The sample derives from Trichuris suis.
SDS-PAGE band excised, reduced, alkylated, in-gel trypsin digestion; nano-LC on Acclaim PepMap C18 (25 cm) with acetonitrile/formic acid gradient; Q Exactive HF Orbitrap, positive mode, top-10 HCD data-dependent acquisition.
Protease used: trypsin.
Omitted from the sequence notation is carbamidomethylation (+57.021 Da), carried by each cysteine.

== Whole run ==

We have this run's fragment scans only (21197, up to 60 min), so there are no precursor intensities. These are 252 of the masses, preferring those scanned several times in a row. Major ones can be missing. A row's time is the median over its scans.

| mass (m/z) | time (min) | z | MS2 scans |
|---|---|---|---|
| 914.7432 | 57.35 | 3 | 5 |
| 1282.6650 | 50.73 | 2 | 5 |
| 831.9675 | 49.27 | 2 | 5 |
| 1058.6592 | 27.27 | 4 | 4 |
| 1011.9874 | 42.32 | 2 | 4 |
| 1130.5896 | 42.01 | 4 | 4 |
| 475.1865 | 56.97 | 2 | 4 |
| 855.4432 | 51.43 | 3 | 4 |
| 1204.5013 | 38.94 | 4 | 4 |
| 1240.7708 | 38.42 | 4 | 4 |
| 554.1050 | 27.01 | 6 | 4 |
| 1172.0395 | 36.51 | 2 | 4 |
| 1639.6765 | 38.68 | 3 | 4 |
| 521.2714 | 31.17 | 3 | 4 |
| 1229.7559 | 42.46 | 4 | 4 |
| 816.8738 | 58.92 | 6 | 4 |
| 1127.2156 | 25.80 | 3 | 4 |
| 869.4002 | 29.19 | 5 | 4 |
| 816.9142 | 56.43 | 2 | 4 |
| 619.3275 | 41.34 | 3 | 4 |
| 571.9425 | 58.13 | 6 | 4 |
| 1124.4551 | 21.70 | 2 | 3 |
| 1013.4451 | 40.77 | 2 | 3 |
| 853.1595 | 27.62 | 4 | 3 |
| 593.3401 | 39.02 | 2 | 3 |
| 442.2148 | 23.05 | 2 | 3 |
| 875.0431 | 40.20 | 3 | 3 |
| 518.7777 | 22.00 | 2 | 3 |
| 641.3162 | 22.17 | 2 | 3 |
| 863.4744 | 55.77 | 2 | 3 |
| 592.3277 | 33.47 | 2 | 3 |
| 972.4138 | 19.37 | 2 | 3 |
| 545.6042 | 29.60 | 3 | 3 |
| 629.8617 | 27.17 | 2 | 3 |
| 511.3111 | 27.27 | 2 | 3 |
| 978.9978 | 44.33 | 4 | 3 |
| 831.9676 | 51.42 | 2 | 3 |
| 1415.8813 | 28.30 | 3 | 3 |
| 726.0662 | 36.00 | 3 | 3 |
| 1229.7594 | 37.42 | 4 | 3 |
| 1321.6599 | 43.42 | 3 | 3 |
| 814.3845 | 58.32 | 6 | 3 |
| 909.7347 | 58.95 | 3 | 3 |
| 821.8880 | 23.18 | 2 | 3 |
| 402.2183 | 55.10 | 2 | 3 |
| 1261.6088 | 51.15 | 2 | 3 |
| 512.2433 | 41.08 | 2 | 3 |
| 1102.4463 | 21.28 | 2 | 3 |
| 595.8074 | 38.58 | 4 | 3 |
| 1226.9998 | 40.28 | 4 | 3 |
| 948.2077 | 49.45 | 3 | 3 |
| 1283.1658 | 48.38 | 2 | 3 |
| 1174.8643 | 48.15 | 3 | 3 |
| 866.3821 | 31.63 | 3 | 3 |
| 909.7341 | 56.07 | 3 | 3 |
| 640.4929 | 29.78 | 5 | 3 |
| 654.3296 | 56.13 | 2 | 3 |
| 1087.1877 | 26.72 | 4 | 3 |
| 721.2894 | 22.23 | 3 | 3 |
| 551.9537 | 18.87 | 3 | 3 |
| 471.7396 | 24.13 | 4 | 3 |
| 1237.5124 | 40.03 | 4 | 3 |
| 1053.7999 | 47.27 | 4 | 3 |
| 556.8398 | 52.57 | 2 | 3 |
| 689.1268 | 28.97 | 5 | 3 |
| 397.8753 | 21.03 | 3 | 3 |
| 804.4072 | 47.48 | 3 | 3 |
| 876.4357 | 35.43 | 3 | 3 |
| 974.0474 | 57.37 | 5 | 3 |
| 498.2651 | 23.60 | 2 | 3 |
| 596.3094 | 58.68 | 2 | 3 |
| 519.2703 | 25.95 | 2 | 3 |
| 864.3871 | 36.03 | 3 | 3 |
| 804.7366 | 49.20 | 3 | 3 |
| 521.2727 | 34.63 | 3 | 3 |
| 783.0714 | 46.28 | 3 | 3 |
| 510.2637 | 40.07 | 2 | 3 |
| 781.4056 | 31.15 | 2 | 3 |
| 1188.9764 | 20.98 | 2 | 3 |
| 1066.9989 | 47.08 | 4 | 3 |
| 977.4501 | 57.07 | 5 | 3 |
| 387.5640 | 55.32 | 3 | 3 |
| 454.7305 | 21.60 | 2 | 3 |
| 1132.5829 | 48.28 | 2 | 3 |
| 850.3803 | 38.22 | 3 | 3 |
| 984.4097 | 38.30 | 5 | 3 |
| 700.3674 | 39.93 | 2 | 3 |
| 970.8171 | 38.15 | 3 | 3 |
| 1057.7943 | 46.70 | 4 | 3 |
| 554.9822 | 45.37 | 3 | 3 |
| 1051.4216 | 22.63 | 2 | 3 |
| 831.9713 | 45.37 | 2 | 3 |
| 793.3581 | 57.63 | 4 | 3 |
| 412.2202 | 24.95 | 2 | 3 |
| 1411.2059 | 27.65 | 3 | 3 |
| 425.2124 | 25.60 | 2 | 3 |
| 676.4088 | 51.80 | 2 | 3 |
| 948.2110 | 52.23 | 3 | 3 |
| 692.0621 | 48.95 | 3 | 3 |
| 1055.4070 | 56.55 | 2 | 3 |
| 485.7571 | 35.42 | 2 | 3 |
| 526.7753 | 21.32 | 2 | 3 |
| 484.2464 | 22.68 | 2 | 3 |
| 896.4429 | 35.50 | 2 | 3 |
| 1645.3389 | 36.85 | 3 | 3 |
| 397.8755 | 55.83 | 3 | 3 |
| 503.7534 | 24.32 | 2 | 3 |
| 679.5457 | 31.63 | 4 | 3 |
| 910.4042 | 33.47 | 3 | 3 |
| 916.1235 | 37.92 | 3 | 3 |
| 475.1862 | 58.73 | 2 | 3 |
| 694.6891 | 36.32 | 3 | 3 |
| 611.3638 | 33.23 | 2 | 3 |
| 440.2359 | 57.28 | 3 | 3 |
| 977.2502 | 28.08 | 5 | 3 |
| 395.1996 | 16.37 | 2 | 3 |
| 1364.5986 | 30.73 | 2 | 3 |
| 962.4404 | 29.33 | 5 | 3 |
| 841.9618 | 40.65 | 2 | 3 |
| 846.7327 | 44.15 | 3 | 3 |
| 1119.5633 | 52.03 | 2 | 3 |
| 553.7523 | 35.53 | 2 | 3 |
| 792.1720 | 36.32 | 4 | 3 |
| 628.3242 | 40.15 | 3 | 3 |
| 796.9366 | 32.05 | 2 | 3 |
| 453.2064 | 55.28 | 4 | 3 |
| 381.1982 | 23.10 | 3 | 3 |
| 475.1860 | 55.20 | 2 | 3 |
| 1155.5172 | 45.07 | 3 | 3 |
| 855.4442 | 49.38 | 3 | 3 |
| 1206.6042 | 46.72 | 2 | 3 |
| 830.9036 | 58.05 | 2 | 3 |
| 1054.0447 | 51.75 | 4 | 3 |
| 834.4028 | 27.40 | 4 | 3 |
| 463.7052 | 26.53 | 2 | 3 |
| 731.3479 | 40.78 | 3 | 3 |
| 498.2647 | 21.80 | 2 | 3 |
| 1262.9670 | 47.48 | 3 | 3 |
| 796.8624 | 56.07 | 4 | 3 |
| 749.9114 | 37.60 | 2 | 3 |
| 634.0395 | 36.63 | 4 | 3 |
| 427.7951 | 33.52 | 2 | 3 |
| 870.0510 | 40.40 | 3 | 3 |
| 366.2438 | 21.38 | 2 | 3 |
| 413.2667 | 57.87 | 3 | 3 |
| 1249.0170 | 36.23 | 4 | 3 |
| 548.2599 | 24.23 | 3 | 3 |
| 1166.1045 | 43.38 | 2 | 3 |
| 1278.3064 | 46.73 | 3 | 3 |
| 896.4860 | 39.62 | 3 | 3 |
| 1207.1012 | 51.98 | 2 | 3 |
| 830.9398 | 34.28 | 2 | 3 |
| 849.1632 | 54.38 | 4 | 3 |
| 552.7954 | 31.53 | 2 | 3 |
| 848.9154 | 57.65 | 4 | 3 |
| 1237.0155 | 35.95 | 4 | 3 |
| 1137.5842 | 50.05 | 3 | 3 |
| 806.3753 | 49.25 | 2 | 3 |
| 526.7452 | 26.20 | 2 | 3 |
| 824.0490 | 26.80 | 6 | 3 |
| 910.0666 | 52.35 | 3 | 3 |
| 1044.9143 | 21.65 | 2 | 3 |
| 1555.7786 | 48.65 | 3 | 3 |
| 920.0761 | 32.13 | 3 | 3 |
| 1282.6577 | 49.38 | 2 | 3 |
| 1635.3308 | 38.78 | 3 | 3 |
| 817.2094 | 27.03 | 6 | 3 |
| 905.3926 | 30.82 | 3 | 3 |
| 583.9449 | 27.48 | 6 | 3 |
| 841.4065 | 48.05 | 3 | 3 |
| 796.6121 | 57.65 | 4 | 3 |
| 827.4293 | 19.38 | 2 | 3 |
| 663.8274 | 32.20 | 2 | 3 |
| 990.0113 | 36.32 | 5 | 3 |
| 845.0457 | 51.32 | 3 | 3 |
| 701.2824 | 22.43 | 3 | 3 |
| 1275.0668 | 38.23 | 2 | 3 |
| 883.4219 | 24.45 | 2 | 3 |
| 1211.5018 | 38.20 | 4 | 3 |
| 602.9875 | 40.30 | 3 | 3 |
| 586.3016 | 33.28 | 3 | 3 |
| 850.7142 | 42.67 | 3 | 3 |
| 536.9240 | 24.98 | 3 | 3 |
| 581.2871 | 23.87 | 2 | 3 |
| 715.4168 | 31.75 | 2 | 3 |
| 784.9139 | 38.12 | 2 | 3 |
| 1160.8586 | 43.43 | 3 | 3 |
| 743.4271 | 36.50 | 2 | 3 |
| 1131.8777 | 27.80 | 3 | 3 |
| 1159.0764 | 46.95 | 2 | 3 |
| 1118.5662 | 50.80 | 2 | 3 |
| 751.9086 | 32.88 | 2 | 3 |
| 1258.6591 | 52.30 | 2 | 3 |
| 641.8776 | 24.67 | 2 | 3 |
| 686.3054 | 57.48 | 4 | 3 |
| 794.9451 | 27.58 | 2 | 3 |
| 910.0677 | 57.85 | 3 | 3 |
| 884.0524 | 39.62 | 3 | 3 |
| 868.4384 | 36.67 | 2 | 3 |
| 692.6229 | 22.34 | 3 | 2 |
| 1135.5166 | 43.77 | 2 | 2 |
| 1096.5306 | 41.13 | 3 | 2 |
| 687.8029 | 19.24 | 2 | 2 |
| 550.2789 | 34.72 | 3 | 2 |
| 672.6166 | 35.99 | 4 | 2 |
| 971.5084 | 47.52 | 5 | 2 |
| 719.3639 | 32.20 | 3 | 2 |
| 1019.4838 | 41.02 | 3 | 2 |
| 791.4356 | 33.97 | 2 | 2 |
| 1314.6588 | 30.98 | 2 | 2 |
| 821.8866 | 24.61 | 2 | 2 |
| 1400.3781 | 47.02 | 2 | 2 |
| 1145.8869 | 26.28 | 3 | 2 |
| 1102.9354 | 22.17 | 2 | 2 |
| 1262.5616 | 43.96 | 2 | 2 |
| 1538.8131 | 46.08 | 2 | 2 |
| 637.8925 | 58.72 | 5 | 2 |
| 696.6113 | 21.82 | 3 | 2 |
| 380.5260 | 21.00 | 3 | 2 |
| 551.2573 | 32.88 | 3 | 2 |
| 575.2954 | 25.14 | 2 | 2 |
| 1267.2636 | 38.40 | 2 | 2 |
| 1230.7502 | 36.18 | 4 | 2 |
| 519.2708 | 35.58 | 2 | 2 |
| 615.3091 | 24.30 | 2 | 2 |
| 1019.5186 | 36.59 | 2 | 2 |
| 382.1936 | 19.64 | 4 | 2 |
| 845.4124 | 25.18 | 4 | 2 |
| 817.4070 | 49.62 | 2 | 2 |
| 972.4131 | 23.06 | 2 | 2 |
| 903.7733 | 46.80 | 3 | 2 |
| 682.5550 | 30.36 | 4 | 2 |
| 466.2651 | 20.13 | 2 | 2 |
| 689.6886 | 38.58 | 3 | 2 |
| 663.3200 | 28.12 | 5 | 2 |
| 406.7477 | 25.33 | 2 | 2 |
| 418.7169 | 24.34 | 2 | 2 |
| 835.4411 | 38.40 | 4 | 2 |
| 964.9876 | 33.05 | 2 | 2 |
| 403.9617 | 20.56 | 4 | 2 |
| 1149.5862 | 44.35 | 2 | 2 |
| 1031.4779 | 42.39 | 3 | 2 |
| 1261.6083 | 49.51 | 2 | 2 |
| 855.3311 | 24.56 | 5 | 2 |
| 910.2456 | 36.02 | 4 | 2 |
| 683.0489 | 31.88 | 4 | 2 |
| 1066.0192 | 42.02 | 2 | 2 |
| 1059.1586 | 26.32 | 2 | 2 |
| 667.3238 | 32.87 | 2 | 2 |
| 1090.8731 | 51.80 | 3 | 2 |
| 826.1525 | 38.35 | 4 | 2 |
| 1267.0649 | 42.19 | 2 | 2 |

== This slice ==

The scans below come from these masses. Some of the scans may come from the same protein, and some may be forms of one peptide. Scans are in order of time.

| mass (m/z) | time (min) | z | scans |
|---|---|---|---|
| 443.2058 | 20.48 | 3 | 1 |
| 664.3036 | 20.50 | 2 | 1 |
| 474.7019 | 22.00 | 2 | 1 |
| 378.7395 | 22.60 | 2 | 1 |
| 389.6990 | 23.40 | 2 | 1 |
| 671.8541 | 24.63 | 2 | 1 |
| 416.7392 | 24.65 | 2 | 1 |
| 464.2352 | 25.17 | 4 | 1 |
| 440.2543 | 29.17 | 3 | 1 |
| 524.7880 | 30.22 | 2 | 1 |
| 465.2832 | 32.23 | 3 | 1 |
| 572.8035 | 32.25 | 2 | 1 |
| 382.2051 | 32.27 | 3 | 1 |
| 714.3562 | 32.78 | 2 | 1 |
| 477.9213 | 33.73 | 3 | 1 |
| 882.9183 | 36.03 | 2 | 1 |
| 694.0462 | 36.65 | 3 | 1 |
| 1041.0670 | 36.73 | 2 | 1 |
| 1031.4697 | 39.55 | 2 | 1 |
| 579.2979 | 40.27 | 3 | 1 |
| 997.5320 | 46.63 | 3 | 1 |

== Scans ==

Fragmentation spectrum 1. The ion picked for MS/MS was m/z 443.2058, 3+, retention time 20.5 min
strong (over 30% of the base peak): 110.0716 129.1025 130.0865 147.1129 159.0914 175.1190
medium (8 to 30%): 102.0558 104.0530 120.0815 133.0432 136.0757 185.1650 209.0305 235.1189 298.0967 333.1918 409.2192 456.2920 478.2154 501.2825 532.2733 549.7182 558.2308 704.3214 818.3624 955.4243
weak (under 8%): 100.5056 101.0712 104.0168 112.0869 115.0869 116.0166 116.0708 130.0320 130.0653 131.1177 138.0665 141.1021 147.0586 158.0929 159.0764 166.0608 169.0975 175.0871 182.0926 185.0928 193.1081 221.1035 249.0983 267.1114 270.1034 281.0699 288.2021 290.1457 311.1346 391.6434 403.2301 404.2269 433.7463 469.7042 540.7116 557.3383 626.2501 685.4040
Interpretation: VLCHNGDEIDR, very high
Source protein: Uncharacterized protein (M513_05697, A0A085M887)
Fragment ions:
* 110.0716 = immonium H
* 175.1190 = y(1)
* 818.3624 = y(7)
* 185.1650 = a(2)
* 478.2154 = y(8)^2+
* 133.0432 = immonium C(cam)
* 704.3214 = y(6)
* 532.2733 = y(4)
* 549.7182 = y(9)-NH3^2+
* 102.0558 = immonium E
* 558.2308 = y(9)^2+
* 955.4243 = y(8)
* 403.2301 = y(3)
* 469.7042 = y(8)-NH3^2+
* 290.1457 = y(2)
* 112.0869 = immonium R-NH3
* 158.0929 = y(1)-NH3

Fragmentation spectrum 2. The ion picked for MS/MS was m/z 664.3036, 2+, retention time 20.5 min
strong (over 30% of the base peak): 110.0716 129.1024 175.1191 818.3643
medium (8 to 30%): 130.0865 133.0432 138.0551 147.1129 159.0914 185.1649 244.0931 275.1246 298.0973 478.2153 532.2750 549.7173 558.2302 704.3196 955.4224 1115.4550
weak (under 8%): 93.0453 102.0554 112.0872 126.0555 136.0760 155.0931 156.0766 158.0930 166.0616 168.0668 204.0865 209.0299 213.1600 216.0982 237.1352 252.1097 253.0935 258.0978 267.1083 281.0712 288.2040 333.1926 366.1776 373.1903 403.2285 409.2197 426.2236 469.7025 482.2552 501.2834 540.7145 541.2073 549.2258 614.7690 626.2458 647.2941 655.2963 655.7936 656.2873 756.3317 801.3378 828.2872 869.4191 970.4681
Same neutral mass as scan 1, at another charge and at about the same time. Recurring here: scan 1's y(1), y(3), y(4), y(6), y(7), y(8), y(8)^2+ and y(9)^2+.
Interpretation: VLCHNGDEIDR, very high
Source protein: Uncharacterized protein (M513_05697, A0A085M887)
Fragment ions:
* 110.0716 = immonium H
* 818.3643 = y(7)
* 175.1191 = y(1)
* 133.0432 = immonium C(cam)
* 704.3196 = y(6)
* 955.4224 = y(8)
* 558.2302 = y(9)^2+
* 478.2153 = y(8)^2+
* 185.1649 = a(2)
* 1115.4550 = y(9)
* 298.0973 = internal CH
* 532.2750 = y(4)
* 549.7173 = y(9)-NH3^2+
* 614.7690 = y(10)^2+
* 655.7936 = precursor-NH3^2+
* 801.3378 = y(7)-NH3
* 213.1600 = b(2)
* 549.2258 = y(9)-H2O^2+
* 469.7025 = y(8)-NH3^2+
* 403.2285 = y(3)
* 373.1903 = b(3)
* 655.2963 = precursor-H2O^2+
* 158.0930 = y(1)-NH3
* 252.1097 = internal HN
* 647.2941 = y(5)
* 112.0872 = immonium R-NH3
* 102.0554 = immonium E

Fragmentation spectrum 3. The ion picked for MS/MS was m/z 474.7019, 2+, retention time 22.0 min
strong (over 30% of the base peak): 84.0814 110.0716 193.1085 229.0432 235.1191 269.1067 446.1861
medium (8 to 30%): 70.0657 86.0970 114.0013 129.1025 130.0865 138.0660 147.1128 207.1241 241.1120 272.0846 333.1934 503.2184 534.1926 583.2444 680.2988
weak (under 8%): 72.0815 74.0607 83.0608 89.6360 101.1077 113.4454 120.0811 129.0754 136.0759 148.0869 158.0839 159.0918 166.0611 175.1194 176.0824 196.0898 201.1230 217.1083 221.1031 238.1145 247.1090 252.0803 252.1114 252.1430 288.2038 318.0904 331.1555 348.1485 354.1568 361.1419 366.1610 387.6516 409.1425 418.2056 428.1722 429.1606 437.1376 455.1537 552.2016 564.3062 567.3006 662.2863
Interpretation: no reliable match

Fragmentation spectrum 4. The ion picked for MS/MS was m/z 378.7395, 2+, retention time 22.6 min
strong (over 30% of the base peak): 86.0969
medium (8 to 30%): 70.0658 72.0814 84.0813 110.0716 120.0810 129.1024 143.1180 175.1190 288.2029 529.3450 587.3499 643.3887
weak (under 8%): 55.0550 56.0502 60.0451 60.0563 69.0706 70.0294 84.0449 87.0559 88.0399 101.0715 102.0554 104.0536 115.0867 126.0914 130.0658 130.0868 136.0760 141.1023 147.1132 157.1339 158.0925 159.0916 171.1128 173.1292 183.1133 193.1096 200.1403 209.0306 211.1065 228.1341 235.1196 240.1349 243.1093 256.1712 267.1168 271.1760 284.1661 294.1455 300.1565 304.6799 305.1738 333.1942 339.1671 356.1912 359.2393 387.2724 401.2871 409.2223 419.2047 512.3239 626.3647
Interpretation: LNGALIR, high
Source protein: Uncharacterized protein (M513_05697, A0A085M887)
Fragment ions:
* 86.0969 = immonium L/I
* 175.1190 = y(1)
* 288.2029 = y(2)
* 529.3450 = y(5)
* 643.3887 = y(6)
* 401.2871 = y(3)
* 271.1760 = y(2)-NH3
* 243.1093 = internal NGA
* 158.0925 = y(1)-NH3
* 356.1912 = b(4)
* 228.1341 = b(2)
* 626.3647 = y(6)-NH3
* 211.1065 = b(2)-NH3
* 200.1403 = a(2)
* 512.3239 = y(5)-NH3
* 87.0559 = immonium N
* 339.1671 = b(4)-NH3

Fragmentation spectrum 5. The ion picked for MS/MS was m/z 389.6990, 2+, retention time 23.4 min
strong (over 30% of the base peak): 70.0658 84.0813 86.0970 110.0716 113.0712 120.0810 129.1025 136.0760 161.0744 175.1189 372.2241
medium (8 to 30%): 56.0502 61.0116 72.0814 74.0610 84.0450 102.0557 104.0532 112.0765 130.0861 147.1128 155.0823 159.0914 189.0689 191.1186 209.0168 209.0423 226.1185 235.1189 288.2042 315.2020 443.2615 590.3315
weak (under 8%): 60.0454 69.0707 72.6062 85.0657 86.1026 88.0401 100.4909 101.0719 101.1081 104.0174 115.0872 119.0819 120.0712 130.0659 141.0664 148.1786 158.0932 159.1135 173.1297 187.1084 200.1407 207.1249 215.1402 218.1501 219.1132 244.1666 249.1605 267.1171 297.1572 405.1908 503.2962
Interpretation: GMFAGPAK, very high
Source protein: Uncharacterized protein (M513_05697, A0A085M887)
Fragment ions:
* 120.0810 = immonium F
* 84.0813 = immonium K-NH3
* 70.0658 = immonium P
* 129.1025 = y(1)-H2O
* 161.0744 = a(2)
* 372.2241 = y(4)
* 147.1128 = y(1)
* 443.2615 = y(5)
* 104.0532 = immonium M
* 130.0861 = y(1)-NH3
* 590.3315 = y(6)
* 315.2020 = y(3)
* 189.0689 = b(2)
* 226.1185 = internal AGP
* 297.1572 = internal AGPA
* 218.1501 = y(2)
* 101.1081 = immonium K
* 200.1407 = y(2)-H2O

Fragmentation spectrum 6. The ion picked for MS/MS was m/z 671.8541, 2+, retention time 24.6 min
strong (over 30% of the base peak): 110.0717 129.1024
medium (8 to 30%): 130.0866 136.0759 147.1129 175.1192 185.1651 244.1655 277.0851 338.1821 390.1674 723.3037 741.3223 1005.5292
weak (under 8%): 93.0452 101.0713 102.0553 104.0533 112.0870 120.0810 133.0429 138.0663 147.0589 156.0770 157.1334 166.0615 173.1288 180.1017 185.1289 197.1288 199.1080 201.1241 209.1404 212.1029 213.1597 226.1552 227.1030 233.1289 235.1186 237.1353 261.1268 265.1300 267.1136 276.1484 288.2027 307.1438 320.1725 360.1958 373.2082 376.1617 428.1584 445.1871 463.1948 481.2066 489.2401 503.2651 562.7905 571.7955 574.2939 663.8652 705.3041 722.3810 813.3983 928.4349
Interpretation: TVHPETFVSTPK, low
Source protein: Uncharacterized protein (M513_05697, A0A085M887), if the peptide is right
Fragment ions:
* 110.0717 = immonium H
* 129.1024 = y(1)-H2O
* 147.1129 = y(1)
* 244.1655 = y(2)
* 338.1821 = b(3)
* 130.0866 = y(1)-NH3
* 1005.5292 = y(9)
* 209.1404 = internal VH-CO
* 235.1186 = internal HP
* 237.1353 = internal VH
* 120.0810 = immonium F
* 173.1288 = a(2)
* 320.1725 = b(3)-H2O
* 226.1552 = y(2)-H2O
* 571.7955 = y(10)^2+
* 102.0553 = immonium E
* 199.1080 = internal TP
* 562.7905 = y(10)-H2O^2+
* 227.1030 = internal PE
* 201.1241 = b(2)
* 503.2651 = y(9)^2+

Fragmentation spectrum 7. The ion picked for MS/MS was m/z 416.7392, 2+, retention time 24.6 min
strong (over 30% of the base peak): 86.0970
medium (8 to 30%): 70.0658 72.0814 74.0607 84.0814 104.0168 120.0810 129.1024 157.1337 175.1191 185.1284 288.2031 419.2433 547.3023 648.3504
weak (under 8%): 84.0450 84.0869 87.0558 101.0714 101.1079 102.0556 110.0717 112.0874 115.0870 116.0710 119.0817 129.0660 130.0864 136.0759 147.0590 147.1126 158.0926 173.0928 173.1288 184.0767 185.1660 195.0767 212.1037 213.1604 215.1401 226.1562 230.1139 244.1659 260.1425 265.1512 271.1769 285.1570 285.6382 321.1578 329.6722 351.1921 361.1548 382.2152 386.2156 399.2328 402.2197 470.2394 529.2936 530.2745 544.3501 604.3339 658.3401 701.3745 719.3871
Interpretation: LATQMLR, very high
Source protein: Uncharacterized protein (M513_05697, A0A085M887)
Fragment ions:
* 86.0970 = immonium L/I
* 157.1337 = a(2)
* 175.1191 = y(1)
* 74.0607 = immonium T
* 648.3504 = y(5)
* 419.2433 = y(3)
* 185.1284 = b(2)
* 288.2031 = y(2)
* 547.3023 = y(4)
* 719.3871 = y(6)
* 351.1921 = y(6)-H2O^2+
* 84.0450 = immonium Q-NH3
* 230.1139 = internal TQ
* 158.0926 = y(1)-NH3
* 530.2745 = y(4)-NH3
* 271.1769 = y(2)-NH3
* 701.3745 = y(6)-H2O
* 101.0714 = immonium Q
* 112.0874 = immonium R-NH3
* 402.2197 = y(3)-NH3
* 173.0928 = internal AT
* 361.1548 = internal TQM
* 212.1037 = internal TQ-H2O
* 529.2936 = y(4)-H2O

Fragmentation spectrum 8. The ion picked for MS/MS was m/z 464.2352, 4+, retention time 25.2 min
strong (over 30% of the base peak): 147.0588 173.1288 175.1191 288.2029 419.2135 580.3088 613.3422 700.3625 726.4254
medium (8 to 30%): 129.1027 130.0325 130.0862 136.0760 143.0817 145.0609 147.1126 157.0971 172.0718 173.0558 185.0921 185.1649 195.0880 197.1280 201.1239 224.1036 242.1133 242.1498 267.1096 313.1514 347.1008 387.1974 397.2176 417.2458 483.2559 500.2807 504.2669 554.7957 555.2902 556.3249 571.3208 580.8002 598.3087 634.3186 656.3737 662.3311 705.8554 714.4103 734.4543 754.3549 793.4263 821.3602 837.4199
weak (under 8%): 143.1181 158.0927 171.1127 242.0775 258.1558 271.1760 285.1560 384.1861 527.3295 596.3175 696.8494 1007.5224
Interpretation: unidentified

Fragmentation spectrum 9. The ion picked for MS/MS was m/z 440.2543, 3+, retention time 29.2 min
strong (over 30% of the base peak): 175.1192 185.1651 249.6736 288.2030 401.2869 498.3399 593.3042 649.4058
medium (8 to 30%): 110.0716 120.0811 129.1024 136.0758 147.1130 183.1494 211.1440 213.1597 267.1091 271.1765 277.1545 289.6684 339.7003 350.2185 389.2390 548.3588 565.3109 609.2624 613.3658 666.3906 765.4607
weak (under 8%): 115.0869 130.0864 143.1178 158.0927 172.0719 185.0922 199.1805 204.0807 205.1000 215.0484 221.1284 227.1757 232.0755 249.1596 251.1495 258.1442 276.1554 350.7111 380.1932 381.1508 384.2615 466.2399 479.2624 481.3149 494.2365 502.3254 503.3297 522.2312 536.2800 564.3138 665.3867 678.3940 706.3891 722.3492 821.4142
Interpretation: VLHEGGIDPLLR, very high
Source protein: Uncharacterized protein (M513_05697, A0A085M887)
Fragment ions:
* 498.3399 = y(4)
* 401.2869 = y(3)
* 593.3042 = b(6)
* 249.6736 = y(4)^2+
* 185.1651 = a(2)
* 175.1192 = y(1)
* 288.2030 = y(2)
* 110.0716 = immonium H
* 350.2185 = b(3)
* 267.1091 = internal HE
* 183.1494 = internal PL-CO
* 271.1765 = y(2)-NH3
* 211.1440 = internal PL
* 613.3658 = y(5)
* 565.3109 = a(6)
* 765.4607 = y(7)-H2O
* 213.1597 = b(2)
* 381.1508 = internal HEGG
* 706.3891 = b(7)
* 481.3149 = y(4)-NH3
* 251.1495 = internal LH
* 821.4142 = b(8)
* 678.3940 = a(7)
* 479.2624 = b(4)
* 158.0927 = y(1)-NH3
* 380.1932 = internal LHE
* 199.1805 = internal LL-CO
* 384.2615 = y(3)-NH3
* 227.1757 = internal LL
* 536.2800 = b(5)

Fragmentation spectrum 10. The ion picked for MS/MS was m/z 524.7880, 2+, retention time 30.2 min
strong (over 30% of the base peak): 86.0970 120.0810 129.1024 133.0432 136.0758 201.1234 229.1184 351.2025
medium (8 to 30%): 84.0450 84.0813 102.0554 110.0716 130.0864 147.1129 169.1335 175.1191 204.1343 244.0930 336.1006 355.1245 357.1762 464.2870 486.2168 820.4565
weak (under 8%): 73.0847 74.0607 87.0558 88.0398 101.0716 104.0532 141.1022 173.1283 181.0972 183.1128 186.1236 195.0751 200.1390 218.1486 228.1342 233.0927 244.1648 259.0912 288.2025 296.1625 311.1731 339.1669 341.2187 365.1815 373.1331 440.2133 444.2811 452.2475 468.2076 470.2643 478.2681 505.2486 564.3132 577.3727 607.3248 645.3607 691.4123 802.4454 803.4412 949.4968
Interpretation: DQLIDFAVK, low
Source protein: non-specific serine/threonine protein kinase (M514_01298, A0A085NS44), if the peptide is right
Fragment ions:
* 86.0970 = immonium L/I
* 120.0810 = immonium F
* 129.1024 = y(1)-H2O
* 84.0813 = immonium K-NH3
* 147.1129 = y(1)
* 357.1762 = b(3)
* 464.2870 = y(4)
* 130.0864 = y(1)-NH3
* 244.0930 = b(2)
* 84.0450 = immonium Q-NH3
* 339.1669 = b(3)-H2O
* 101.0716 = immonium Q
* 88.0398 = a(1)
* 470.2643 = b(4)
* 452.2475 = b(4)-H2O

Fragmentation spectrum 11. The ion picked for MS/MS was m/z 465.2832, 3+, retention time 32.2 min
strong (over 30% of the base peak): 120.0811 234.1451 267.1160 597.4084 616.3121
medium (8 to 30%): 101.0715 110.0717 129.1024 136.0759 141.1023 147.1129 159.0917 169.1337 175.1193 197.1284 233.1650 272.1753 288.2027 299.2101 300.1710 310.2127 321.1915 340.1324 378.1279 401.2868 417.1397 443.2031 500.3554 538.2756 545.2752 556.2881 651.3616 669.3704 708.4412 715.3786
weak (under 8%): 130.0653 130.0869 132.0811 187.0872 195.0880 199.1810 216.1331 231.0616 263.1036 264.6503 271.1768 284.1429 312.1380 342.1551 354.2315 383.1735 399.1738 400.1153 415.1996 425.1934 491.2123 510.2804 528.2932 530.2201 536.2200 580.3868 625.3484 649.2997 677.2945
Interpretation: FGHTLIQPVLLR, very high
Source protein: Uncharacterized protein (M513_05697, A0A085M887)
Fragment ions:
* 597.4084 = y(5)
* 120.0811 = immonium F
* 101.0715 = immonium Q
* 401.2868 = y(3)
* 556.2881 = b(5)
* 175.1193 = y(1)
* 110.0717 = immonium H
* 538.2756 = b(5)-H2O
* 500.3554 = y(4)
* 708.4412 = y(6)-NH3
* 169.1337 = internal PV-CO
* 669.3704 = b(6)
* 197.1284 = internal PV
* 443.2031 = b(4)
* 299.2101 = y(5)^2+
* 288.2027 = y(2)
* 310.2127 = internal PVL
* 651.3616 = b(6)-H2O
* 425.1934 = b(4)-H2O
* 528.2932 = a(5)
* 271.1768 = y(2)-NH3
* 580.3868 = y(5)-NH3
* 195.0880 = internal GH
* 342.1551 = b(3)
* 187.0872 = b(2)-H2O

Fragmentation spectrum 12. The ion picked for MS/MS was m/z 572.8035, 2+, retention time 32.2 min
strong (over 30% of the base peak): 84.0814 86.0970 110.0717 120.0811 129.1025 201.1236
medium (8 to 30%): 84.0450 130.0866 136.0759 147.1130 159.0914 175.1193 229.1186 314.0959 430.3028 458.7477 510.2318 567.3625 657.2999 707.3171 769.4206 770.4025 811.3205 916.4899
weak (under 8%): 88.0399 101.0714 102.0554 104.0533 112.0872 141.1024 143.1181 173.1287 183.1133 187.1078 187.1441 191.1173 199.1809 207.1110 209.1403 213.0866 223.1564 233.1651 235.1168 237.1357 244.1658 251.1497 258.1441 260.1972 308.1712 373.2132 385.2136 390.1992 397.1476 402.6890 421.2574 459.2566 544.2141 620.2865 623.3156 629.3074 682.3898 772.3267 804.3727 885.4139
Interpretation: DLFSDHGLLK, very high
Source protein: Uncharacterized protein (M513_05697, A0A085M887)
Fragment ions:
* 201.1236 = a(2)
* 86.0970 = immonium L/I
* 120.0811 = immonium F
* 110.0717 = immonium H
* 129.1025 = y(1)-H2O
* 84.0814 = immonium K-NH3
* 147.1130 = y(1)
* 229.1186 = b(2)
* 769.4206 = y(7)
* 130.0866 = y(1)-NH3
* 916.4899 = y(8)
* 567.3625 = y(5)
* 458.7477 = y(8)^2+
* 430.3028 = y(4)
* 682.3898 = y(6)
* 397.1476 = internal SDHG
* 260.1972 = y(2)
* 308.1712 = internal HGL
* 88.0399 = a(1)
* 885.4139 = b(8)
* 385.2136 = y(7)^2+
* 772.3267 = b(7)
* 421.2574 = internal HGLL

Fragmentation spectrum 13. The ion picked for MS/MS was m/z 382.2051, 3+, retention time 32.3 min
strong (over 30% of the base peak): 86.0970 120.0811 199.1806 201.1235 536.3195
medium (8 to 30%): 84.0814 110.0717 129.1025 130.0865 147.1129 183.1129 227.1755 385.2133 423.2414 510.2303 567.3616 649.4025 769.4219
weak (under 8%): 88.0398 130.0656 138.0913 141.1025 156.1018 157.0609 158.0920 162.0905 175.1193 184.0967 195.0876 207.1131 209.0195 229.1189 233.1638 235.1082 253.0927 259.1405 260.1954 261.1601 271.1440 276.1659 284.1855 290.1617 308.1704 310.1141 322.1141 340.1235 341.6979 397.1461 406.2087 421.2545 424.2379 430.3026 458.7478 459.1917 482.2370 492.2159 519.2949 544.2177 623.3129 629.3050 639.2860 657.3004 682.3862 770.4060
Same neutral mass as scan 12, in a different charge state and at about the same time. Shared peaks include scan 12's y(1), y(2), y(4), y(5), y(6), y(7), y(7)^2+ and y(8)^2+.
Interpretation: DLFSDHGLLK, very high
Source protein: Uncharacterized protein (M513_05697, A0A085M887)
Fragment ions:
* 86.0970 = immonium L/I
* 201.1235 = a(2)
* 120.0811 = immonium F
* 199.1806 = internal LL-CO
* 130.0865 = y(1)-NH3
* 84.0814 = immonium K-NH3
* 147.1129 = y(1)
* 129.1025 = y(1)-H2O
* 227.1755 = internal LL
* 385.2133 = y(7)^2+
* 110.0717 = immonium H
* 769.4219 = y(7)
* 567.3616 = y(5)
* 458.7478 = y(8)^2+
* 430.3026 = y(4)
* 207.1131 = internal FS-CO
* 682.3862 = y(6)
* 397.1461 = internal SDHG
* 284.1855 = y(5)^2+
* 229.1189 = b(2)
* 88.0398 = a(1)
* 260.1954 = y(2)
* 233.1638 = internal LF-CO
* 341.6979 = y(6)^2+
* 308.1704 = internal HGL
* 310.1141 = internal DHG
* 253.0927 = internal DH
* 322.1141 = internal SDH-H2O
* 235.1082 = internal FS
* 421.2545 = internal HGLL
* 195.0876 = internal HG
* 340.1235 = internal SDH
* 261.1601 = internal LF

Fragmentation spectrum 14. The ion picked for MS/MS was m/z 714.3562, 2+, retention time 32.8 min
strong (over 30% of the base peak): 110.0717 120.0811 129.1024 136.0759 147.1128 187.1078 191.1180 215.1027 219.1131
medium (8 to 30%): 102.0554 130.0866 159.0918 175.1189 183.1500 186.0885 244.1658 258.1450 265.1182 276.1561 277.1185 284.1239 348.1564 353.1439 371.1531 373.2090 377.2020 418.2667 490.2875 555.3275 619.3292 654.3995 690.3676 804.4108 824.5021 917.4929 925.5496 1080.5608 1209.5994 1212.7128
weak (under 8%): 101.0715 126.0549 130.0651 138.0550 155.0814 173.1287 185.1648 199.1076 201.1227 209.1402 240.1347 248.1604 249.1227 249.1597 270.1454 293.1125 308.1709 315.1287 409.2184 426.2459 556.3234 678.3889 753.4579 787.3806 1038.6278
Interpretation: AFEYLNAELTEK, very high
Source protein: Uncharacterized protein (M513_05697, A0A085M887)
Fragment ions:
* 191.1180 = a(2)
* 120.0811 = immonium F
* 219.1131 = b(2)
* 136.0759 = immonium Y
* 129.1024 = y(1)-H2O
* 147.1128 = y(1)
* 804.4108 = y(7)
* 917.4929 = y(8)
* 1080.5608 = y(9)
* 377.2020 = y(3)
* 490.2875 = y(4)
* 348.1564 = b(3)
* 130.0866 = y(1)-NH3
* 690.3676 = y(6)
* 265.1182 = internal EY-CO
* 277.1185 = internal FE
* 1209.5994 = y(10)
* 102.0554 = immonium E
* 619.3292 = y(5)
* 186.0885 = internal NA
* 258.1450 = y(2)-H2O
* 276.1561 = y(2)
* 293.1125 = internal EY
* 315.1287 = internal NAE
* 787.3806 = y(7)-NH3
* 249.1227 = internal FE-CO

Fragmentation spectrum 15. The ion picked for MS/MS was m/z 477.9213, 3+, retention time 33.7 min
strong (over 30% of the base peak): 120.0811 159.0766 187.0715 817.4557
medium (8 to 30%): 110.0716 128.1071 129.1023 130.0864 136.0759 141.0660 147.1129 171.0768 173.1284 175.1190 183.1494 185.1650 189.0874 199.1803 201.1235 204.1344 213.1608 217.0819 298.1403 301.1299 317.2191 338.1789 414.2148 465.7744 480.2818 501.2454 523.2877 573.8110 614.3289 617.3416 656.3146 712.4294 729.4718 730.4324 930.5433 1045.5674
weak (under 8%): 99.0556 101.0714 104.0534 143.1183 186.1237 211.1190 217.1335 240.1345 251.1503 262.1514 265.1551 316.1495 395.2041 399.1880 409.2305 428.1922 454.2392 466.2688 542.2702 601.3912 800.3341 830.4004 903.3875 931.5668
Interpretation: DAVTDLSLHYLGK, very high
Source protein: T-complex protein 1 subunit delta (M513_10354, A0A085LV03)
Fragment ions:
* 159.0766 = a(2)
* 187.0715 = b(2)
* 817.4557 = y(7)
* 201.1235 = internal VT
* 217.0819 = internal TD
* 204.1344 = y(2)
* 110.0716 = immonium H
* 129.1023 = y(1)-H2O
* 617.3416 = y(5)
* 480.2818 = y(4)
* 173.1284 = internal VT-CO
* 147.1129 = y(1)
* 136.0759 = immonium Y
* 317.2191 = y(3)
* 930.5433 = y(8)
* 414.2148 = internal LHY
* 130.0864 = y(1)-NH3
* 189.0874 = internal TD-CO
* 301.1299 = internal HY
* 1045.5674 = y(9)
* 501.2454 = internal SLHY
* 465.7744 = y(8)^2+
* 573.8110 = y(10)^2+
* 523.2877 = y(9)^2+
* 298.1403 = internal VTD-H2O
* 316.1495 = internal VTD
* 409.2305 = y(7)^2+
* 186.1237 = y(2)-H2O
* 251.1503 = internal LH

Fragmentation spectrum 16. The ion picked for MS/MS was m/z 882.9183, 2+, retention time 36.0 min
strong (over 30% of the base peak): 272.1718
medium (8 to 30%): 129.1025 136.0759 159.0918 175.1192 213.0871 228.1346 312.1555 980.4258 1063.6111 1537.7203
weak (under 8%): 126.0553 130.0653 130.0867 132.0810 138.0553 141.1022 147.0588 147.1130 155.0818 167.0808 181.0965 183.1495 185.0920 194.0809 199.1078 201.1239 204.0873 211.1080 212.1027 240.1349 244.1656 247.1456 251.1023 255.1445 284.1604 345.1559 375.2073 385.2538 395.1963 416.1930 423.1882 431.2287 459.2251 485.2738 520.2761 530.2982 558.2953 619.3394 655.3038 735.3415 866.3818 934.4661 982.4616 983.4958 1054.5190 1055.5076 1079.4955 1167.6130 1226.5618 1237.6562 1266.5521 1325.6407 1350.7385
Interpretation: VQPDVFVNMNSFDPR, very high
Source protein: Uncharacterized protein (M513_05697, A0A085M887)
Fragment ions:
* 272.1718 = y(2)
* 213.0871 = internal PD
* 312.1555 = internal PDV
* 175.1192 = y(1)
* 228.1346 = b(2)
* 980.4258 = y(8)
* 1537.7203 = y(13)
* 211.1080 = b(2)-NH3
* 1226.5618 = y(10)
* 1079.4955 = y(9)
* 459.2251 = internal PDVF
* 866.3818 = y(7)
* 735.3415 = y(6)
* 255.1445 = y(2)-NH3
* 185.0920 = internal PD-CO
* 558.2953 = internal PDVFV
* 1325.6407 = y(11)
* 423.1882 = b(4)-NH3
* 247.1456 = internal VF

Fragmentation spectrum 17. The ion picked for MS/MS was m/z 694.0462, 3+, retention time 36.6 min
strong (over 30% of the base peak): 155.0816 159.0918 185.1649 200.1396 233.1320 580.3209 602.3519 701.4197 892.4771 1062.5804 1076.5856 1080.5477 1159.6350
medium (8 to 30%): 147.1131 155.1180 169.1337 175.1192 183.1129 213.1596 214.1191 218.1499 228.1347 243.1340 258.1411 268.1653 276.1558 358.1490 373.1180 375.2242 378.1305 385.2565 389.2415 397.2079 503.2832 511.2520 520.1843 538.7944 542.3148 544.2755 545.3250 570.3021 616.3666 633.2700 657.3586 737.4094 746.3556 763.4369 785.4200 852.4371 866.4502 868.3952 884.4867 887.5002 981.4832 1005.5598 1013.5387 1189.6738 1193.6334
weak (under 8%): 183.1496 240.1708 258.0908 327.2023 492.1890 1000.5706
Interpretation: VLYGHPANIDLWVGGVLEK, very high
Source protein: Uncharacterized protein (M513_05697, A0A085M887)
Fragment ions:
* 159.0918 = immonium W
* 602.3519 = y(6)
* 701.4197 = y(7)
* 1080.5477 = b(10)
* 185.1649 = a(2)
* 1193.6334 = b(11)
* 887.5002 = y(8)
* 276.1558 = y(2)
* 147.1131 = y(1)
* 570.3021 = b(5)
* 214.1191 = internal VGG
* 389.2415 = y(3)
* 213.1596 = b(2)
* 852.4371 = b(8)
* 511.2520 = internal PANID
* 545.3250 = y(5)
* 358.1490 = internal YGH
* 327.2023 = internal GGVL
Likely co-fragmented peptide: M(ox)IPCDFILPIETHNPIR [z=3] - y(1) 175.1192, y(3) 385.2565, y(6) 737.4094, y(7) 866.4502, y(9) 1076.5856, y(10) 1189.6738

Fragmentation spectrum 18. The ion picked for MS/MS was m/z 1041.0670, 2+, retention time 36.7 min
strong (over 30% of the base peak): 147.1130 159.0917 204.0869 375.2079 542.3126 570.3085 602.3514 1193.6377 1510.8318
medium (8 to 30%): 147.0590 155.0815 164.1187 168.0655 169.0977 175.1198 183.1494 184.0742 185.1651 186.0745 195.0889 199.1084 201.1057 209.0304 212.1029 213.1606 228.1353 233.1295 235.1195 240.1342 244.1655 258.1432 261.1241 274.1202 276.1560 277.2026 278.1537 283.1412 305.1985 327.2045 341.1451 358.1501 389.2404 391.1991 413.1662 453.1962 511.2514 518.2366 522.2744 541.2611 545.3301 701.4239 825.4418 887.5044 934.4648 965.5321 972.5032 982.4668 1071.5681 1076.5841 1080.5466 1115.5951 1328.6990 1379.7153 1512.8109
Interpretation: VLYGHPANIDLWVGGVLEK selected as M+1, very high
Source protein: Uncharacterized protein (M513_05697, A0A085M887)
Fragment ions:
* 159.0917 = immonium W
* 542.3126 = a(5)
* 1510.8318 = y(14)
* 147.1130 = y(1)
* 570.3085 = b(5)
* 602.3514 = y(6)
* 1193.6377 = b(11)
* 185.1651 = a(2)
* 701.4239 = y(7)
* 389.2404 = y(3)
* 213.1606 = b(2)
* 1080.5466 = b(10)
* 327.2045 = internal GGVL
* 258.1432 = y(2)-H2O
* 358.1501 = internal YGH
* 1379.7153 = b(12)
* 511.2514 = internal PANID
* 276.1560 = y(2)
* 965.5321 = b(9)
* 887.5044 = y(8)
* 545.3301 = y(5)
* 283.1412 = internal PAN

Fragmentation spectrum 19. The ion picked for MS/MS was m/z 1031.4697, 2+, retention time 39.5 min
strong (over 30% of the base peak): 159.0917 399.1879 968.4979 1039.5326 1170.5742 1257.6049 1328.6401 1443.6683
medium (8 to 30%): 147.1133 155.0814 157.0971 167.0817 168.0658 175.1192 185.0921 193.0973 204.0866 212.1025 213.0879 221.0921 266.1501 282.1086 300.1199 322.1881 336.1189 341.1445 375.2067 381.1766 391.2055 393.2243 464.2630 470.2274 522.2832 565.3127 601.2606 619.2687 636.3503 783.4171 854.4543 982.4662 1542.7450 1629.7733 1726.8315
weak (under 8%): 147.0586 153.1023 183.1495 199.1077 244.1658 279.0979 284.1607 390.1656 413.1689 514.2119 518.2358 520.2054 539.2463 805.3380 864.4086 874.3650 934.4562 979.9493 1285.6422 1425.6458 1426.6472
Interpretation: GYDPSVDASMANAFATAAFR, very high
Source protein: Uncharacterized protein (M513_05697, A0A085M887)
Fragment ions:
* 1443.6683 = y(14)
* 1257.6049 = y(12)
* 1039.5326 = y(10)
* 1328.6401 = y(13)
* 1170.5742 = y(11)
* 968.4979 = y(9)
* 399.1879 = internal DPSV
* 185.0921 = internal PS
* 783.4171 = y(7)
* 636.3503 = y(6)
* 175.1192 = y(1)
* 854.4543 = y(8)
* 266.1501 = internal PSV-H2O
* 167.0817 = internal PS-H2O
* 193.0973 = a(2)
* 336.1189 = b(3)
* 565.3127 = y(5)
* 1542.7450 = y(15)
* 282.1086 = internal DPS-H2O
* 464.2630 = y(4)
* 221.0921 = b(2)
* 601.2606 = b(6)-H2O
* 1629.7733 = y(16)
* 393.2243 = y(3)
* 470.2274 = internal PSVDA
* 619.2687 = b(6)
* 1726.8315 = y(17)
* 157.0971 = internal PS-CO
* 300.1199 = internal DPS
* 322.1881 = y(2)
* 213.0879 = internal DP
* 1426.6472 = y(14)-NH3
* 284.1607 = internal PSV
* 805.3380 = b(8)
* 1425.6458 = y(14)-H2O
* 279.0979 = internal YD
* 520.2054 = b(5)
* 874.3650 = b(9)-H2O

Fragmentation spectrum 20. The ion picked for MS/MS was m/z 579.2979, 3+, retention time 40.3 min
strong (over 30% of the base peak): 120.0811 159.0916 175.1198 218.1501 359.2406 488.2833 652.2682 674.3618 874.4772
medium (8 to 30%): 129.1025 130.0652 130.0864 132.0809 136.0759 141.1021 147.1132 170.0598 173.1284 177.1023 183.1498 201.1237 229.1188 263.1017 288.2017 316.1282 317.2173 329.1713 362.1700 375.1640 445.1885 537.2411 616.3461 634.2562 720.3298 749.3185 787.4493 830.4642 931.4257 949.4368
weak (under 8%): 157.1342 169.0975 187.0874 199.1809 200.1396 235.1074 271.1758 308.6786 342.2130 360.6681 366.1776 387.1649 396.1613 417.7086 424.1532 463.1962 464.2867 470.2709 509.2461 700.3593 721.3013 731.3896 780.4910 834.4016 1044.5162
Interpretation: GNDHLDPISLWEALR, very high
Source protein: Uncharacterized protein (M513_05697, A0A085M887)
Fragment ions:
* 674.3618 = y(5)
* 874.4772 = y(7)
* 652.2682 = b(6)
* 488.2833 = y(4)
* 159.0916 = immonium W
* 175.1198 = y(1)
* 359.2406 = y(3)
* 931.4257 = b(9)-H2O
* 634.2562 = b(6)-H2O
* 787.4493 = y(6)
* 749.3185 = b(7)
* 537.2411 = b(5)
* 173.1284 = internal IS-CO
* 329.1713 = y(5)-NH3^2+
* 201.1237 = internal IS
* 316.1282 = internal WE
* 375.1640 = b(7)^2+
* 288.2017 = y(2)
* 949.4368 = b(9)
* 229.1188 = internal LD
* 396.1613 = a(4)
* 387.1649 = internal WEA
* 424.1532 = b(4)
* 366.1776 = internal DHL
* 509.2461 = a(5)
* 271.1758 = y(2)-NH3
* 1044.5162 = b(10)-H2O
* 342.2130 = y(3)-NH3
* 470.2709 = y(4)-H2O

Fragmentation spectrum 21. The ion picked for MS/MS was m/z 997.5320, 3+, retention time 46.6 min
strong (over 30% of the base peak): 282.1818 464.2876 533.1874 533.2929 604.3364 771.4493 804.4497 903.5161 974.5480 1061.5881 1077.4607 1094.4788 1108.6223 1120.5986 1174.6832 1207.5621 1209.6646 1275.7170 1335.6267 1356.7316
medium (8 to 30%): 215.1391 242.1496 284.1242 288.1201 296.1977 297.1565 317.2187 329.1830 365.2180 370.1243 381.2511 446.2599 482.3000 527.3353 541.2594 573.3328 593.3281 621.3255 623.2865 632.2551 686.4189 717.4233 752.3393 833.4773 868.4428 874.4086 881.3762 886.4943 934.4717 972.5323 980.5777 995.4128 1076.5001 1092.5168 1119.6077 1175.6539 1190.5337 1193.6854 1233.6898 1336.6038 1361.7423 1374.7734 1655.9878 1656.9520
Interpretation: ITNMYEENVIQPALVTLSAVSLASEAVK, very high
Source protein: T-complex protein 1 subunit delta (M513_10354, A0A085LV03)
Fragment ions:
* 1061.5881 = y(11)
* 1094.4788 = b(9)
* 804.4497 = y(8)
* 903.5161 = y(9)
* 974.5480 = y(10)
* 282.1818 = internal PAL
* 1275.7170 = y(13)
* 604.3364 = y(6)
* 533.2929 = y(5)
* 771.4493 = y(16)-NH3^2+
* 1077.4607 = b(9)-NH3
* 1335.6267 = b(11)
* 1207.5621 = b(10)
* 1174.6832 = y(12)
* 717.4233 = y(7)
* 317.2187 = y(3)
* 995.4128 = b(8)
* 329.1830 = b(3)
* 1374.7734 = y(14)
* 752.3393 = b(6)
* 381.2511 = internal PALV
* 1655.9878 = y(17)
* 886.4943 = y(9)-NH3
* 1190.5337 = b(10)-NH3
* 242.1496 = internal IQ
* 297.1565 = internal QPA
* 288.1201 = internal ASE
* 446.2599 = y(4)
* 881.3762 = b(7)
* 1175.6539 = y(23)-H2O^2+
* 215.1391 = b(2)
* 623.2865 = b(5)
* 482.3000 = internal PALVT

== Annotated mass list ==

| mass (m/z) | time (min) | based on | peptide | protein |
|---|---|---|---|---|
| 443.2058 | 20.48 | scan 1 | VLCHNGDEIDR | Uncharacterized protein (A0A085M887) |
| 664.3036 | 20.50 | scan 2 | VLCHNGDEIDR | Uncharacterized protein (A0A085M887) |
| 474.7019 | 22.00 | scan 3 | unknown | - |
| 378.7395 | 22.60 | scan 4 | LNGALIR | Uncharacterized protein (A0A085M887) |
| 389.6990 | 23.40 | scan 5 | GMFAGPAK | Uncharacterized protein (A0A085M887) |
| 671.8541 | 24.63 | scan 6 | TVHPETFVSTPK (uncertain) | Uncharacterized protein (A0A085M887), if the peptide is right |
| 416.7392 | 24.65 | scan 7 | LATQMLR | Uncharacterized protein (A0A085M887) |
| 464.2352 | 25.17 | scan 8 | unknown | - |
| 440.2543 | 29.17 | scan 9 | VLHEGGIDPLLR | Uncharacterized protein (A0A085M887) |
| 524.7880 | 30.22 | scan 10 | DQLIDFAVK (uncertain) | non-specific serine/threonine protein kinase (A0A085NS44), if the peptide is right |
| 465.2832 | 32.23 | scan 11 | FGHTLIQPVLLR | Uncharacterized protein (A0A085M887) |
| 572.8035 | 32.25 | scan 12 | DLFSDHGLLK | Uncharacterized protein (A0A085M887) |
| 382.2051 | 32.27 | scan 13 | DLFSDHGLLK | Uncharacterized protein (A0A085M887) |
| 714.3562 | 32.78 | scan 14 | AFEYLNAELTEK | Uncharacterized protein (A0A085M887) |
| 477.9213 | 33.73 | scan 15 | DAVTDLSLHYLGK | T-complex protein 1 subunit delta (A0A085LV03) |
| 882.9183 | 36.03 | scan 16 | VQPDVFVNMNSFDPR | Uncharacterized protein (A0A085M887) |
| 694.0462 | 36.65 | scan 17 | VLYGHPANIDLWVGGVLEK | Uncharacterized protein (A0A085M887) |
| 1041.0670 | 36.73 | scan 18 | VLYGHPANIDLWVGGVLEK selected as M+1 | Uncharacterized protein (A0A085M887) |
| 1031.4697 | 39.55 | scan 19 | GYDPSVDASMANAFATAAFR | Uncharacterized protein (A0A085M887) |
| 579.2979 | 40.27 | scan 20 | GNDHLDPISLWEALR | Uncharacterized protein (A0A085M887) |
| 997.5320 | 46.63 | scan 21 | ITNMYEENVIQPALVTLSAVSLASEAVK | T-complex protein 1 subunit delta (A0A085LV03) |

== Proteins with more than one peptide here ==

- Scans 1, 2, 4, 5, 7, 9, 11, 12, 13, 14, 16, 17, 18, 19 and 20: 12 peptides of Uncharacterized protein (M513_05697, A0A085M887). These scans cover residues 1835-1849, 2051-2057, 2609-2618, 2680-2686, 2734-2765, 2790-2809, 2813-2824, 2885-2903 and 2955-2980 of its 3093 residues. Scan 6 may belong here too.
- Scans 15 and 21: 2 peptides of T-complex protein 1 subunit delta (M513_10354, A0A085LV03). These scans cover residues 66-78 and 259-286 of its 340 residues.